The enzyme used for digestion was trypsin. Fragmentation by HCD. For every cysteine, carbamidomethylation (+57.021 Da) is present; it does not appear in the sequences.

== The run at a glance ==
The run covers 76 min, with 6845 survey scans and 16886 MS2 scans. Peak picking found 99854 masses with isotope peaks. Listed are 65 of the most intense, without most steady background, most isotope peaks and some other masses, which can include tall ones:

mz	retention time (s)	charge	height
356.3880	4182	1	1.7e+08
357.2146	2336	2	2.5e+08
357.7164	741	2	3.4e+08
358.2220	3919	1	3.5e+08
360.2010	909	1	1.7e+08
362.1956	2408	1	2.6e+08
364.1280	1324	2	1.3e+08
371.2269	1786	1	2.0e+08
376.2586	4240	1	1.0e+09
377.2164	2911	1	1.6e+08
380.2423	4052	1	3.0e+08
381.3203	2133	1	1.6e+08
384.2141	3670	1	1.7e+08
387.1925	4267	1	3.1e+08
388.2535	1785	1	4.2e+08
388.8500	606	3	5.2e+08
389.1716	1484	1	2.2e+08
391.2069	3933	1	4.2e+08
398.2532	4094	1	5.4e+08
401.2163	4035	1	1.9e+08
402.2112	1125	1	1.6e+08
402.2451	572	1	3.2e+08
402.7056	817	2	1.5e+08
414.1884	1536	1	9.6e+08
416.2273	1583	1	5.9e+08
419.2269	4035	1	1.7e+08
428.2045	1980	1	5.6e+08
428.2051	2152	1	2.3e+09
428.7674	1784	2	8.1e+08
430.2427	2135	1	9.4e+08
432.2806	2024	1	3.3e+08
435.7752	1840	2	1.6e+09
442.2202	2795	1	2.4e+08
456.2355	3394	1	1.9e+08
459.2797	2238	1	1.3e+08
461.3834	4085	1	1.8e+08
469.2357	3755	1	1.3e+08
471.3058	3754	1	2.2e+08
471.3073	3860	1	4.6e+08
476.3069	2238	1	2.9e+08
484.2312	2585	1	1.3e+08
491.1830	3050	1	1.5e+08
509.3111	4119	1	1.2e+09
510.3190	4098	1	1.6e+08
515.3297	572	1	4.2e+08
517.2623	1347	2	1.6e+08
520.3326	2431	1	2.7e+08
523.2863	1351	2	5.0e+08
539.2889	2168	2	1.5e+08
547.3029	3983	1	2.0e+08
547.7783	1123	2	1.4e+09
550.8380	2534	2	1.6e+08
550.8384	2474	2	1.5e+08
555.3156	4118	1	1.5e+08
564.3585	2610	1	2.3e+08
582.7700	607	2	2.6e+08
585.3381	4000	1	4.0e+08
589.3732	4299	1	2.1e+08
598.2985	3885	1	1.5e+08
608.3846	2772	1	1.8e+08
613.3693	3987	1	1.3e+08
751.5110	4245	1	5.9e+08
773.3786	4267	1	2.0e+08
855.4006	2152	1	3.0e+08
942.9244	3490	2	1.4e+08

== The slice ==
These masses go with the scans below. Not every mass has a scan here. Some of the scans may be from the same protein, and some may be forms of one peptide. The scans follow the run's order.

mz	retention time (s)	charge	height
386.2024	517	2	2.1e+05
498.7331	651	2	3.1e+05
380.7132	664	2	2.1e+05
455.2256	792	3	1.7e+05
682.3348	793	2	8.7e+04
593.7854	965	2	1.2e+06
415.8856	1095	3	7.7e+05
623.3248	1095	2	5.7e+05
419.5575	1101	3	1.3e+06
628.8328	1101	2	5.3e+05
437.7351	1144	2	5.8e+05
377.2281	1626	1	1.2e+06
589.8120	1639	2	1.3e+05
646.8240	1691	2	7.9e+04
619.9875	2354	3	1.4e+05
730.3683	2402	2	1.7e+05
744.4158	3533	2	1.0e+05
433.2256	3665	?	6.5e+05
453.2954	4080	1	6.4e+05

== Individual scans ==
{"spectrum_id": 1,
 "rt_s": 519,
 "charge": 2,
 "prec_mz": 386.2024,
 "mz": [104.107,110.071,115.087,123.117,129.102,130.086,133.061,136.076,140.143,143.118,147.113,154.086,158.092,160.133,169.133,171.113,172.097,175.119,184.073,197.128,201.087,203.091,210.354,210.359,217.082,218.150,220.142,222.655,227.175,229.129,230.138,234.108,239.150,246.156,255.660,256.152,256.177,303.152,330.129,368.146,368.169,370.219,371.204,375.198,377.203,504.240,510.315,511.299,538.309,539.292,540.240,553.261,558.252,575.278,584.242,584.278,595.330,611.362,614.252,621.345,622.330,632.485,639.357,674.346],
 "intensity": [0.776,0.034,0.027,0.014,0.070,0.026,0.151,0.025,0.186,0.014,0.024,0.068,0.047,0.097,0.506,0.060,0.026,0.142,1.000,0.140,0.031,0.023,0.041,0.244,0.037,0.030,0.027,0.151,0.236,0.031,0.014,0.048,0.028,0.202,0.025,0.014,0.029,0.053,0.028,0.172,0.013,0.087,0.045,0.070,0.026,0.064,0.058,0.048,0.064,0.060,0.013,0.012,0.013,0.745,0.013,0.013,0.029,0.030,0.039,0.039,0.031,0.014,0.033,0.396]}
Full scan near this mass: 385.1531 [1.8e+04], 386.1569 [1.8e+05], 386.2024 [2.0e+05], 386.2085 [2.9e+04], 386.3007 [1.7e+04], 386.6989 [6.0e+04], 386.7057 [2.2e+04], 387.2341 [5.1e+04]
Peak labels: y1 +R at 175.12, y2 +A at 246.16, y3 +E at 375.20, y4 +E at 504.24, y5 +A at 575.28, y6 +V at 674.35, b2 +PV at 197.13, y1-NH3 at 158.09, y2-NH3 at 229.13, y5-NH3 at 558.25, a2 at 169.13, int(AEE) at 330.13
Best hit: PVAEEAR, high, 99%

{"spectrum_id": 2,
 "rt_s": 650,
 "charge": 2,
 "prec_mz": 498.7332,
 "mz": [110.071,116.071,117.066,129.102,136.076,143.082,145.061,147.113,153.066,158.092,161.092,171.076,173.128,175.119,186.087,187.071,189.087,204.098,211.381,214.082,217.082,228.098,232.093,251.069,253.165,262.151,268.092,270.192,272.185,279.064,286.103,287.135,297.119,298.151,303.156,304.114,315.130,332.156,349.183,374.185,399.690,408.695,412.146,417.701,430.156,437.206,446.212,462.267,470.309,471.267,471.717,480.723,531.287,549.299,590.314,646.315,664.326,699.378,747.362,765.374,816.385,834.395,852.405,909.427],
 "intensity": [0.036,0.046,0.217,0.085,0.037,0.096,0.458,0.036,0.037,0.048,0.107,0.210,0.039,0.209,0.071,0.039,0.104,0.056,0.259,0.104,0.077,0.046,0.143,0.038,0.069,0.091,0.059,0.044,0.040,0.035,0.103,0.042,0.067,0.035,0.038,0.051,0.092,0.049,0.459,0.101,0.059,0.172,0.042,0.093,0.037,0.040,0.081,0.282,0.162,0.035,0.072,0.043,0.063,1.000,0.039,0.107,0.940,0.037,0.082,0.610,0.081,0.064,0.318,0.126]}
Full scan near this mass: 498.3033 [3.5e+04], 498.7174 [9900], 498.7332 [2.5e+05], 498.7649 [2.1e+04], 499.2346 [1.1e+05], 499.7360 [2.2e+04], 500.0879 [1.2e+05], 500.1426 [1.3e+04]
Peak labels: y1 +R at 175.12, y2 +S at 262.15, y3 +S at 349.18, y4 +L at 462.27, y5 +S at 549.30, y6 +D at 664.33, y7 +T at 765.37, y8 +S at 852.41, y9 +G at 909.43, b2 +SG at 145.06, b3 +S at 232.09, y1-NH3 at 158.09, y3-NH3 at 332.16, y5-H2O at 531.29, y6-H2O at 646.32, y7-H2O at 747.36, y7-H2O^2 at 374.19, y8-H2O at 834.40, y8-H2O^2 at 417.70, y9-H2O^2 at 446.21, b3-H2O at 214.08, b4-H2O at 315.13, b5-H2O at 430.16, a2 at 117.07, a3 at 204.10, int(ST-CO) at 161.09, int(ST-H2O) at 171.08, int(ST) at 189.09, int(TD) at 217.08, int(STD-H2O) at 286.10, int(STD) at 304.11
Best hit: SGSTDSLSSR, medium, 75%

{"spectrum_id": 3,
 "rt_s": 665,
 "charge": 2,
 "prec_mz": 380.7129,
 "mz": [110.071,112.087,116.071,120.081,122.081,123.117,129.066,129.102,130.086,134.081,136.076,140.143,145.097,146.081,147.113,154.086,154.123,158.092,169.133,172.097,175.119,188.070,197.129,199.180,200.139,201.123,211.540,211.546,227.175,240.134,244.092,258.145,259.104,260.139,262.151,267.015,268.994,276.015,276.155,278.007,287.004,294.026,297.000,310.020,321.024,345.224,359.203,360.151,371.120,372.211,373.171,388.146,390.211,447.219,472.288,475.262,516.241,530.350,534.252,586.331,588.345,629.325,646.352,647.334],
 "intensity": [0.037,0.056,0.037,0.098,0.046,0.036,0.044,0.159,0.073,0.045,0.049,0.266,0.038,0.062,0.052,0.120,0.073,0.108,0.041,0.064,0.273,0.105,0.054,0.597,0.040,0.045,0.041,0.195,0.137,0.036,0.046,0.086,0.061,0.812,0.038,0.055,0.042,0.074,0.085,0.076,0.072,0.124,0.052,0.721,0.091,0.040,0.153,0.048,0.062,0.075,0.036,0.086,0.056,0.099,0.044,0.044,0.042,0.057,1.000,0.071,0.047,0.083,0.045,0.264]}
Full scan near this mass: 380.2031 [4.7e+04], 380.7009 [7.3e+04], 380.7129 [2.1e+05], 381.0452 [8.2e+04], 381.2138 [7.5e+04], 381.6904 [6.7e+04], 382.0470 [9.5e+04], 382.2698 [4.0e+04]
Peak labels: y1 +K at 147.11, y2 +E at 276.16, y4 +GN at 447.22, y5 +S at 534.25, y6 +L at 647.33, b2 +LL at 227.18, y1-H2O at 129.10, y1-NH3 at 130.09, y2-H2O at 258.15, y3-NH3 at 373.17, y5-H2O at 516.24, y6-H2O at 629.33, a2 at 199.18, int(SGN) at 259.10, int(SGNE) at 388.15
Best hit: LLSGNEK, low, 50%; alternatively LISGNEK, low, 50%
The sequence fits with Ile and with Leu.

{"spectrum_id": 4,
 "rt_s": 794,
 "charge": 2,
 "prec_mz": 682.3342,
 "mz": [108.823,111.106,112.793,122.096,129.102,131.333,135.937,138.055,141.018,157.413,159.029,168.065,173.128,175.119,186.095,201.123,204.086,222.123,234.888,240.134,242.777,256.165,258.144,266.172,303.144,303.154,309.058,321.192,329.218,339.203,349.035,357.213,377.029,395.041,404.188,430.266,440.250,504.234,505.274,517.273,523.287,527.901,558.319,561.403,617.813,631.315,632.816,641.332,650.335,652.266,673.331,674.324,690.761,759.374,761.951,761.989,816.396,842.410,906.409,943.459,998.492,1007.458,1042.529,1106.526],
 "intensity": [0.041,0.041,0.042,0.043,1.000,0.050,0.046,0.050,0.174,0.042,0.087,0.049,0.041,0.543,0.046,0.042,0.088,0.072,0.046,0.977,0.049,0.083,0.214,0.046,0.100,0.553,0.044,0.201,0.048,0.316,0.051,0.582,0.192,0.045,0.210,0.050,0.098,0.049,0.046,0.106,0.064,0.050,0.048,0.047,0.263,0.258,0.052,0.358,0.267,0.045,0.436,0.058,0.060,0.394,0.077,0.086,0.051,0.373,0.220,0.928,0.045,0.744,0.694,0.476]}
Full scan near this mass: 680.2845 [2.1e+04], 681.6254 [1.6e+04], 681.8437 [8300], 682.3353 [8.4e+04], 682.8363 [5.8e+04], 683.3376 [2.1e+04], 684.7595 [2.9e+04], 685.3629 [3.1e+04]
Peak labels: y1 +R at 175.12, y3 +ND at 404.19, y4 +L at 517.27, y5 +N at 631.32, y6 +Q at 759.37, y7 +M(+15.99) at 906.41, y8 +T at 1007.46, y8^2 at 504.23, y9 +V at 1106.53, y10^2 +K at 617.81, b2 +EK at 258.14, b3 +V at 357.21, b5^2 +TM(+15.99) at 303.15, y7-CH4SO at 842.41, y9-CH4SO at 1042.53, b2-H2O at 240.13, b3-H2O at 339.20, b4-H2O at 440.25, b8-NH3 at 943.46, a3 at 329.22, precursor-CH4SO^2 at 650.34, precursor-H2O^2 at 673.33, int(VT-CO) at 173.13, int(VT) at 201.12
Best hit: EKVTM(+15.99)QNLNDR, high, 99%

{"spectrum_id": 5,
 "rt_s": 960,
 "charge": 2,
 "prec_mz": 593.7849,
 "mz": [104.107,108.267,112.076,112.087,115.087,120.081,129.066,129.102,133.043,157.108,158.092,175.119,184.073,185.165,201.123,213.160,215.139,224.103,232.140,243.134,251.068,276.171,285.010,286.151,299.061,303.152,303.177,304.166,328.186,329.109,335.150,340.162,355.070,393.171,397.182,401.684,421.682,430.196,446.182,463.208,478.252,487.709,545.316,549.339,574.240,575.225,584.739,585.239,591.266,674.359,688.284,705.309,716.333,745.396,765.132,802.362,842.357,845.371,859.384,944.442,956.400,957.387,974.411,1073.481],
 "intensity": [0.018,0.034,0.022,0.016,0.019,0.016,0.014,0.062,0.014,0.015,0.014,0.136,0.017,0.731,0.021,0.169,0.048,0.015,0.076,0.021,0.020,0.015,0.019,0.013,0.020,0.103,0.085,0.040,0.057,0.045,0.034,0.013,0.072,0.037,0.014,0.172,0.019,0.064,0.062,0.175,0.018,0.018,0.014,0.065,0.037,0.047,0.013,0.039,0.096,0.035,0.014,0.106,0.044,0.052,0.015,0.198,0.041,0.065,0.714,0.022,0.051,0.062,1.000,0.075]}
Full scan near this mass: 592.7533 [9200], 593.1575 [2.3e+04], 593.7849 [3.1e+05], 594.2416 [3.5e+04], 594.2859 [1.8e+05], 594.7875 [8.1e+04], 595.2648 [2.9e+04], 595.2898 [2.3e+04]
Peak labels: y1 +R at 175.12, y2 +G at 232.14, y3 +A at 303.18, y4 +C at 463.21, y5 +Q at 591.27, y6 +N at 705.31, y7 +P at 802.36, y7^2 at 401.68, y8 +G at 859.38, y8^2 at 430.20, y9 +D at 974.41, y9^2 at 487.71, y10 +V at 1073.48, b2 +LV at 213.16, b3 +D at 328.19, y1-H2O at 157.11, y1-NH3 at 158.09, y3-NH3 at 286.15, y4-NH3 at 446.18, y5-NH3 at 574.24, y6-NH3 at 688.28, y7-NH3^2 at 393.17, y8-NH3 at 842.36, y8-NH3^2 at 421.68, y9-H2O at 956.40, y9-NH3 at 957.39, a2 at 185.17, int(AG) at 129.07, int(PNQ) at 340.16, int(GPNQ) at 397.18, R-NH3 immonium at 112.09, C(cam) immonium at 133.04
Best hit: LVDGPNQCAGR, high, 99%

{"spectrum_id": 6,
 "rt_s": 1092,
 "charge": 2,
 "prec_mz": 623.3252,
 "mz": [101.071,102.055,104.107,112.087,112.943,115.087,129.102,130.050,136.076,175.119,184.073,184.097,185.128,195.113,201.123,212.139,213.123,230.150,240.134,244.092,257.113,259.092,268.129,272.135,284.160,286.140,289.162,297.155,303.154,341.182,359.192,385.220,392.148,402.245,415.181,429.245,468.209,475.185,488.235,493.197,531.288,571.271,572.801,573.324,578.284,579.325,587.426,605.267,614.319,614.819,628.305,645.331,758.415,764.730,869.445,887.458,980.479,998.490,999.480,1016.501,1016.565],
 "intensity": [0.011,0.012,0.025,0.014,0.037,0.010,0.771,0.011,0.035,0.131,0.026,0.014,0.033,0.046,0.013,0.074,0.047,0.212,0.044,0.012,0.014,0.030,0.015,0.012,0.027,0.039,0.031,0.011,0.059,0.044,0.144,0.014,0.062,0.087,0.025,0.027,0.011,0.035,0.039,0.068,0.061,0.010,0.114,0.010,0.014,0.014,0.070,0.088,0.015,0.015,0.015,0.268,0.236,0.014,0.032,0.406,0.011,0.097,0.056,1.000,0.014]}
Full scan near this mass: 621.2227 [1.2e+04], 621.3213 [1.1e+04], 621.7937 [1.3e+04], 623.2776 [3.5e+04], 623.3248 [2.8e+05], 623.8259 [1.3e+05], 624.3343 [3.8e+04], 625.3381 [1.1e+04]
Peak labels: y1 +R at 175.12, y2 +N at 289.16, y3 +L at 402.25, y4 +E at 531.29, y5 +N at 645.33, y6 +I at 758.42, y7 +E at 887.46, y8 +E at 1016.50, y9^2 +K at 572.80, b2 +TK at 230.15, b3 +E at 359.19, b4 +E at 488.24, y2-NH3 at 272.14, y3-NH3 at 385.22, y5-NH3 at 628.31, y7-H2O at 869.45, y8-H2O at 998.49, y8-NH3 at 999.48, b2-H2O at 212.14, b2-NH3 at 213.12, b3-H2O at 341.18, precursor-H2O^2 at 614.32, int(NE) at 244.09, int(EE) at 259.09, E immonium at 102.06, R-NH3 immonium at 112.09, precursor-H2O^2+i at 614.82
Best hit: TKEEINELNR, high, 99%

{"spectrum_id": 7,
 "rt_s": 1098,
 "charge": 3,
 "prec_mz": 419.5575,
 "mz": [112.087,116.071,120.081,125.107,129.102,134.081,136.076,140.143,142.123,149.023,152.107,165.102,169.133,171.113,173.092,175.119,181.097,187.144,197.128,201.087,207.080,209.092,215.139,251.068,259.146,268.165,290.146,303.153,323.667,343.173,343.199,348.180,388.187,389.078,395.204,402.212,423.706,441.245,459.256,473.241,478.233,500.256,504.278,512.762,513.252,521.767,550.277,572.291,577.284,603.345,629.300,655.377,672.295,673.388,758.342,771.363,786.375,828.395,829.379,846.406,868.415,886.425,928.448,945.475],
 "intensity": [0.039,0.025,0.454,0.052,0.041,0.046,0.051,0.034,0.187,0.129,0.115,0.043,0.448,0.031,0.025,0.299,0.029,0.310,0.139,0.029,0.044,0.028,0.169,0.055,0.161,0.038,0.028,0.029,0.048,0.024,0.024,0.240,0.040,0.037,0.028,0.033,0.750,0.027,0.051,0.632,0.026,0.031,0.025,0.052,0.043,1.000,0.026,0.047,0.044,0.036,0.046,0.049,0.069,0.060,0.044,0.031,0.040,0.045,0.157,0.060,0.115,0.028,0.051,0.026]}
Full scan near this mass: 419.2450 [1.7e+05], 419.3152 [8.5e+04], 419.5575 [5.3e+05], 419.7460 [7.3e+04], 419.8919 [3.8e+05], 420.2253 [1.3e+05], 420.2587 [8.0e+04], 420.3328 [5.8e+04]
Peak labels: y1 +R at 175.12, y2 +D at 290.15, y4^2 +AR at 259.15, y5^2 +E at 323.67, y6^2 +E at 388.19, y7 +A at 846.41, y7^2 at 423.71, y8 +V at 945.48, y8^2 at 473.24, y9^2 +P at 521.77, y9^3 at 348.18, y10^2 +T at 572.29, b2 +LT at 215.14, y4-NH3 at 500.26, y5-NH3 at 629.30, y6-NH3 at 758.34, y7-H2O at 828.40, y7-NH3 at 829.38, y8-NH3 at 928.45, y9-H2O^2 at 512.76, y9-NH3^2 at 513.25, b2-H2O at 197.13, a2 at 187.14, int(VA) at 171.11, int(AE-CO) at 173.09, int(AE) at 201.09, int(PVA) at 268.17, int(ARD) at 343.17, R-NH3 immonium at 112.09
Best hit: LTPVAEEARDR, high, 99%

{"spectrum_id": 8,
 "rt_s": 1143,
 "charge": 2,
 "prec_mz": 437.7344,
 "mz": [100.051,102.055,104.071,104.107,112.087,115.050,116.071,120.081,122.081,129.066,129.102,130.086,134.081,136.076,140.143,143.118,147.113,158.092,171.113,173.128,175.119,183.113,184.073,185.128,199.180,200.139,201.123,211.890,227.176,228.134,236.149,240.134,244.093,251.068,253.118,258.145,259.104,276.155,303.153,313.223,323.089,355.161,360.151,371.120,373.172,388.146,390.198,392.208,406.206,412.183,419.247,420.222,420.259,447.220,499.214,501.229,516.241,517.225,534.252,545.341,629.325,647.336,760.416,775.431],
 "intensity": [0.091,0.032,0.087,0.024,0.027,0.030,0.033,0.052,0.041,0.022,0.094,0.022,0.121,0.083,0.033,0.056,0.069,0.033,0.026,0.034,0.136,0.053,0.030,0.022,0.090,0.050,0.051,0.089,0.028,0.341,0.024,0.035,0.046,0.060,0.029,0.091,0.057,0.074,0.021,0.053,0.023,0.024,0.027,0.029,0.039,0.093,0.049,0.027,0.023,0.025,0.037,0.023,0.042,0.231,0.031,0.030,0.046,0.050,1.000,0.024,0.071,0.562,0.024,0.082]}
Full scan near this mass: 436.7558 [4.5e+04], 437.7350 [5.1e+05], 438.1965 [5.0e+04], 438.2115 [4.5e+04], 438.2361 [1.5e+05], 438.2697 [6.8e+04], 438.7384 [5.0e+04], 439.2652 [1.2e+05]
Peak labels: y1 +K at 147.11, y2 +E at 276.16, y3 +N at 390.20, y4 +G at 447.22, y5 +S at 534.25, y6 +L at 647.34, y7 +L at 760.42, b2 +GG at 115.05, b3 +L at 228.13, y1-H2O at 129.10, y1-NH3 at 130.09, y2-H2O at 258.15, y3-NH3 at 373.17, y5-H2O at 516.24, y5-NH3 at 517.23, y6-H2O at 629.33, a3 at 200.14, int(GL-CO) at 143.12, int(GL) at 171.11, int(LS-CO) at 173.13, int(LS-H2O) at 183.11, int(LL-CO) at 199.18, int(LS) at 201.12, int(LL) at 227.18, int(NE) at 244.09, int(SGN) at 259.10, int(SGNE) at 388.15, E immonium at 102.06
Best hit: GGLLSGNEK, low, 50%; alternatively GGLISGNEK, low, 50%
The sequence fits with Ile and with Leu.

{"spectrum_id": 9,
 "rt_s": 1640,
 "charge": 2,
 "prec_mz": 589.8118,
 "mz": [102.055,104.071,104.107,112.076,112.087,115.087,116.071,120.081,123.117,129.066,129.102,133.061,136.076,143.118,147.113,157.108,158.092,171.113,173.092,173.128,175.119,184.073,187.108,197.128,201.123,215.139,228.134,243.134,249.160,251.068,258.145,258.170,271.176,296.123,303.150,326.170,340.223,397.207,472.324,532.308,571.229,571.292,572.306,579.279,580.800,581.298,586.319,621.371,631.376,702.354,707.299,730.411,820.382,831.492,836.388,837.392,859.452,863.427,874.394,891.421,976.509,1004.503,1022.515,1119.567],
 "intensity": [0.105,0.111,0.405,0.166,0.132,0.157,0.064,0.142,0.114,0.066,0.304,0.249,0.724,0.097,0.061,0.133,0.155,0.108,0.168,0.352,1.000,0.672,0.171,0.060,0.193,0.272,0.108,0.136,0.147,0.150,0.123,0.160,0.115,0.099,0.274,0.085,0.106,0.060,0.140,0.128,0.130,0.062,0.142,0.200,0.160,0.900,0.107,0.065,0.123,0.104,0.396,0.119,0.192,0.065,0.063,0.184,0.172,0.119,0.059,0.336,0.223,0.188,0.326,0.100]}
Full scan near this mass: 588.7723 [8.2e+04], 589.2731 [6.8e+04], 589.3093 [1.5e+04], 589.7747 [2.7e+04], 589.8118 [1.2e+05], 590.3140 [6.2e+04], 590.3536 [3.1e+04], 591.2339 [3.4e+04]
Peak labels: y1 +R at 175.12, y4 +IAL at 472.32, y6 +EE at 730.41, y7 +E at 859.45, y8 +Y at 1022.52, b5 at 707.30, b6 +I at 820.38, b7 +A at 891.42, b8 +L at 1004.50, y1-H2O at 157.11, y1-NH3 at 158.09, y2-NH3 at 271.18, b7-NH3 at 874.39, a7 at 863.43, a8 at 976.51, precursor-H2O^2 at 580.80, precursor-NH3^2 at 581.30, int(EI-CO) at 215.14, int(EI) at 243.13, E immonium at 102.06, R-NH3 immonium at 112.09, Y immonium at 136.08
Best hit: RYEEEIALR, high, 99%

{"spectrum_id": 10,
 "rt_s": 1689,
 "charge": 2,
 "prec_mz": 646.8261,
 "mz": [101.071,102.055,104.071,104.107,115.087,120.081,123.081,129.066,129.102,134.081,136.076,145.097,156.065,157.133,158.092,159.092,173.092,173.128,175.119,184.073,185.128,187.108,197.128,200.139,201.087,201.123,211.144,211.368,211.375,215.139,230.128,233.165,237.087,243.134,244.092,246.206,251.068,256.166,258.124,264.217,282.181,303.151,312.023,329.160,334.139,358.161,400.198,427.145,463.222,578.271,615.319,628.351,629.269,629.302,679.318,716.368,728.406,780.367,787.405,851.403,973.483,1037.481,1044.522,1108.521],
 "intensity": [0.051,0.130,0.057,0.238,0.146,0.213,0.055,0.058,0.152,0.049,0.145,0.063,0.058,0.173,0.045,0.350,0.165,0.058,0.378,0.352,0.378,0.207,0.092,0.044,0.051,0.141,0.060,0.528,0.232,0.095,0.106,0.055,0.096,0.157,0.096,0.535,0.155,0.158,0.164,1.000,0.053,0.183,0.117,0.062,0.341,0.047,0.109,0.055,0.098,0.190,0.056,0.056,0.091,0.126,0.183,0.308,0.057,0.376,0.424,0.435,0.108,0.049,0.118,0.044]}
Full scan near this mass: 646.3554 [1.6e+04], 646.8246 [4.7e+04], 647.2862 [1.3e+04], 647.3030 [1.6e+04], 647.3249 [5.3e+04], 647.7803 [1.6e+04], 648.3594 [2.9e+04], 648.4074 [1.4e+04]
Peak labels: y1 +R at 175.12, y5 at 578.27, y6 +T at 679.32, y7 +T at 780.37, y8 +A at 851.40, y9 +W at 1037.48, y10 +A at 1108.52, b2 +IA at 185.13, b3 +A at 256.17, y1-NH3 at 158.09, y6-CH4SO at 615.32, y7-CH4SO at 716.37, y8-CH4SO at 787.41, y9-CH4SO at 973.48, y10-CH4SO at 1044.52, a2 at 157.13, int(AAW) at 329.16, int(AAWA) at 400.20, Q immonium at 101.07, W immonium at 159.09
Best hit: IAAWATTGQM(+15.99)AR, medium, 75%

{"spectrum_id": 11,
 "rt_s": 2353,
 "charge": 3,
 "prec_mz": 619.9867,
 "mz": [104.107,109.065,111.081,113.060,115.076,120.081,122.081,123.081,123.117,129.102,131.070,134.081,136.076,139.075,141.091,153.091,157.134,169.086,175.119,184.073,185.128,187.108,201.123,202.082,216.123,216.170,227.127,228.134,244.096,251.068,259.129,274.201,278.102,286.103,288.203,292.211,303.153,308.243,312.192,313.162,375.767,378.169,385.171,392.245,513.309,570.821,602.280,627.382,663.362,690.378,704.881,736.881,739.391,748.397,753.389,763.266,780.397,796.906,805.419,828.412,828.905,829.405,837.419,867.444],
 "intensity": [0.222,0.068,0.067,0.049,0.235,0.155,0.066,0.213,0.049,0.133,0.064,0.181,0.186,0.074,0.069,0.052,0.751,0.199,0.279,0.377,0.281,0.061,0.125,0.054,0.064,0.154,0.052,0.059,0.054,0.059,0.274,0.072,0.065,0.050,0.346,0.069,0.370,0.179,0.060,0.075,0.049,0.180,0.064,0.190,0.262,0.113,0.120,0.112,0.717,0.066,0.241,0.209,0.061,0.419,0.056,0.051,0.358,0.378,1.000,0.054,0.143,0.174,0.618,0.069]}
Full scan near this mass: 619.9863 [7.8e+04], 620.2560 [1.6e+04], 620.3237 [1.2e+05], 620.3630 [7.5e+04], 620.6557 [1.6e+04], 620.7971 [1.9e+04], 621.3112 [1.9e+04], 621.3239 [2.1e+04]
Peak labels: y1 +R at 175.12, y2 +L at 288.20, y5 +PLE at 627.38, y6^2 +R at 392.25, y8^2 +LE at 513.31, y9^2 +D at 570.82, y11^2 +GQ at 663.36, y12^2 +M(+15.99) at 736.88, y13^2 +S at 780.40, y14^2 +N at 837.42, b2 +AL at 185.13, y12-CH4SO^2 at 704.88, y13-CH4SO^2 at 748.40, y14-CH4SO^2 at 805.42, y14-H2O^2 at 828.41, y14-NH3^2 at 828.91, a2 at 157.13, y14-NH3^2+i at 829.41
Best hit: ALNSM(+15.99)GQDLERPLELR, high, 99%

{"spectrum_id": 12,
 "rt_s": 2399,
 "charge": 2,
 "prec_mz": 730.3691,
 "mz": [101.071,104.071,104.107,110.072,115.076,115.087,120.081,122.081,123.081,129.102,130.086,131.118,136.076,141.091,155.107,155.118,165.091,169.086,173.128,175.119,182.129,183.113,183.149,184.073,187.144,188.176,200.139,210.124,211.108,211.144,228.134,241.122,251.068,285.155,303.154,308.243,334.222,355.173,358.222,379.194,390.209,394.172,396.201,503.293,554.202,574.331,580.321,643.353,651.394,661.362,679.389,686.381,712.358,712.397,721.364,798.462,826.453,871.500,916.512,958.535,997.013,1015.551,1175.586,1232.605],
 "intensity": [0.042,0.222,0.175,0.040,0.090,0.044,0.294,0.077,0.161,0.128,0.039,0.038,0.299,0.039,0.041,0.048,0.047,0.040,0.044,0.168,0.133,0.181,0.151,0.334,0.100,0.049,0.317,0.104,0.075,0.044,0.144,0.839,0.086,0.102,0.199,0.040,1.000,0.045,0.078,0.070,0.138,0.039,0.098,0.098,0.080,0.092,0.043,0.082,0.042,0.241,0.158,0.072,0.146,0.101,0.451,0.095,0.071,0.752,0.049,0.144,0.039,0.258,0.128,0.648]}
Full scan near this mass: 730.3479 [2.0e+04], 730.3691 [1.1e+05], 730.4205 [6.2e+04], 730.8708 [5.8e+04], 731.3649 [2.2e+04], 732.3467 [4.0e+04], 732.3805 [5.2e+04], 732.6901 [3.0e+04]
Peak labels: y1 +R at 175.12, y4 +GSA at 390.21, y5 +L at 503.29, y6 +A at 574.33, y7 +S at 661.36, y9 +PL at 871.50, y10 +S at 958.54, y11 +G at 1015.55, y12 +C at 1175.59, y13 +G at 1232.61, b2 +QV at 228.13, b3 +G at 285.16, y7-H2O at 643.35, b2-H2O at 210.12, b2-NH3 at 211.11, a1 at 101.07, a2 at 200.14, precursor-H2O^2 at 721.36
Best hit: QVGCGSPLSALGSAR, high, 98%

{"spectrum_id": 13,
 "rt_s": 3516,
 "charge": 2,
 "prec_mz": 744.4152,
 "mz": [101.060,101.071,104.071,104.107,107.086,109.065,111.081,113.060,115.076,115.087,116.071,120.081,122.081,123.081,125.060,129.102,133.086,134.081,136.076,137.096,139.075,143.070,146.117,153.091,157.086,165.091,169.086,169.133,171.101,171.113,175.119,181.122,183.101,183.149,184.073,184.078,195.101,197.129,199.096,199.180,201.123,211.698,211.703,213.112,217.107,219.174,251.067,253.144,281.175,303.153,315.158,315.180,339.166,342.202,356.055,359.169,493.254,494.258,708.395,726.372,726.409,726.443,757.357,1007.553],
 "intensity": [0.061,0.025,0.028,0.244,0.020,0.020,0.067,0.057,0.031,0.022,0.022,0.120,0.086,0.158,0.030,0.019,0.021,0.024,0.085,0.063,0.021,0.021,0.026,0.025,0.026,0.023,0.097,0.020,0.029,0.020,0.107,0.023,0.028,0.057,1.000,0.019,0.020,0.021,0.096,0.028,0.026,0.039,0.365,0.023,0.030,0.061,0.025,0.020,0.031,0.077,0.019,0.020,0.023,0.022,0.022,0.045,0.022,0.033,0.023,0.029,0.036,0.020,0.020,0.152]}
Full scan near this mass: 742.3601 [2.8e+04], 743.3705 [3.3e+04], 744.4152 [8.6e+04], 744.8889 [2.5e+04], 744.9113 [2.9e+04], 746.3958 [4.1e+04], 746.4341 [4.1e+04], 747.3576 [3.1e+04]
Peak labels: none made
Best hit: no peptide assigned

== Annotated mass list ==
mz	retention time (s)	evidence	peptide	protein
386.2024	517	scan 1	PVAEEAR	APOA1
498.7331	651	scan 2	SGSTDSLSSR (uncertain)	-
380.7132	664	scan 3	LLSGNEK (I or L uncertain)	KRT10 of Homo sapiens (or a close relative), a contaminant
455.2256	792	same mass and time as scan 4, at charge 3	EKVTM(+15.99)QNLNDR	KRT10 of Homo sapiens (or a close relative), a contaminant
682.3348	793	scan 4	EKVTM(+15.99)QNLNDR	KRT10 of Homo sapiens (or a close relative), a contaminant
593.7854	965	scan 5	LVDGPNQCAGR	PIT54
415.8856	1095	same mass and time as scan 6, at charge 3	TKEEINELNR	Keratin, type II microfibrillar, component 7C (P15241) (or a close relative)
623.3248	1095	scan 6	TKEEINELNR	Keratin, type II microfibrillar, component 7C (P15241) (or a close relative)
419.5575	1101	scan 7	LTPVAEEARDR	APOA1
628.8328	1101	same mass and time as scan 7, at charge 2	LTPVAEEARDR	APOA1
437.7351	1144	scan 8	GGLLSGNEK (I or L uncertain)	KRT10 of Homo sapiens (or a close relative), a contaminant
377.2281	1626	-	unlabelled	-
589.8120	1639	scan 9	RYEEEIALR	a variant or close relative of Keratin, type II microfibrillar, component 7C (P15241)
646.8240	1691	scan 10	IAAWATTGQM(+15.99)AR (uncertain)	-
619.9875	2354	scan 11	ALNSM(+15.99)GQDLERPLELR	DSG1 of Homo sapiens, a contaminant
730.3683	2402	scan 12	QVGCGSPLSALGSAR	PIT54
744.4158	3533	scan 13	unlabelled	-
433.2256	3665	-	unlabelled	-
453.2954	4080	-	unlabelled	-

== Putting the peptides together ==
- Scans 1 and 7: 2 peptides of Apolipoprotein A-I (APOA1, P08250, Gallus gallus). These scans cover residues 164-174 of its 264 residues.
- Scans 3, 4 and 8: 3 peptides of Keratin, type I cytoskeletal 10 (KRT10, P13645, Homo sapiens), a common contaminant. These scans cover residues 139-156 of its 584 residues. Each could also come from a close relative.
- Scans 5 and 12: 2 peptides of Soluble scavenger receptor cysteine-rich domain-containing protein SSC5D (PIT54, A0A8V0XEL0, Gallus gallus). These scans cover residues 399-409 and 437-451 of its 508 residues.
- Scans 6 and 9: 2 peptides of Keratin, type II microfibrillar, component 7C (P15241, Ovis aries) or of its close relatives.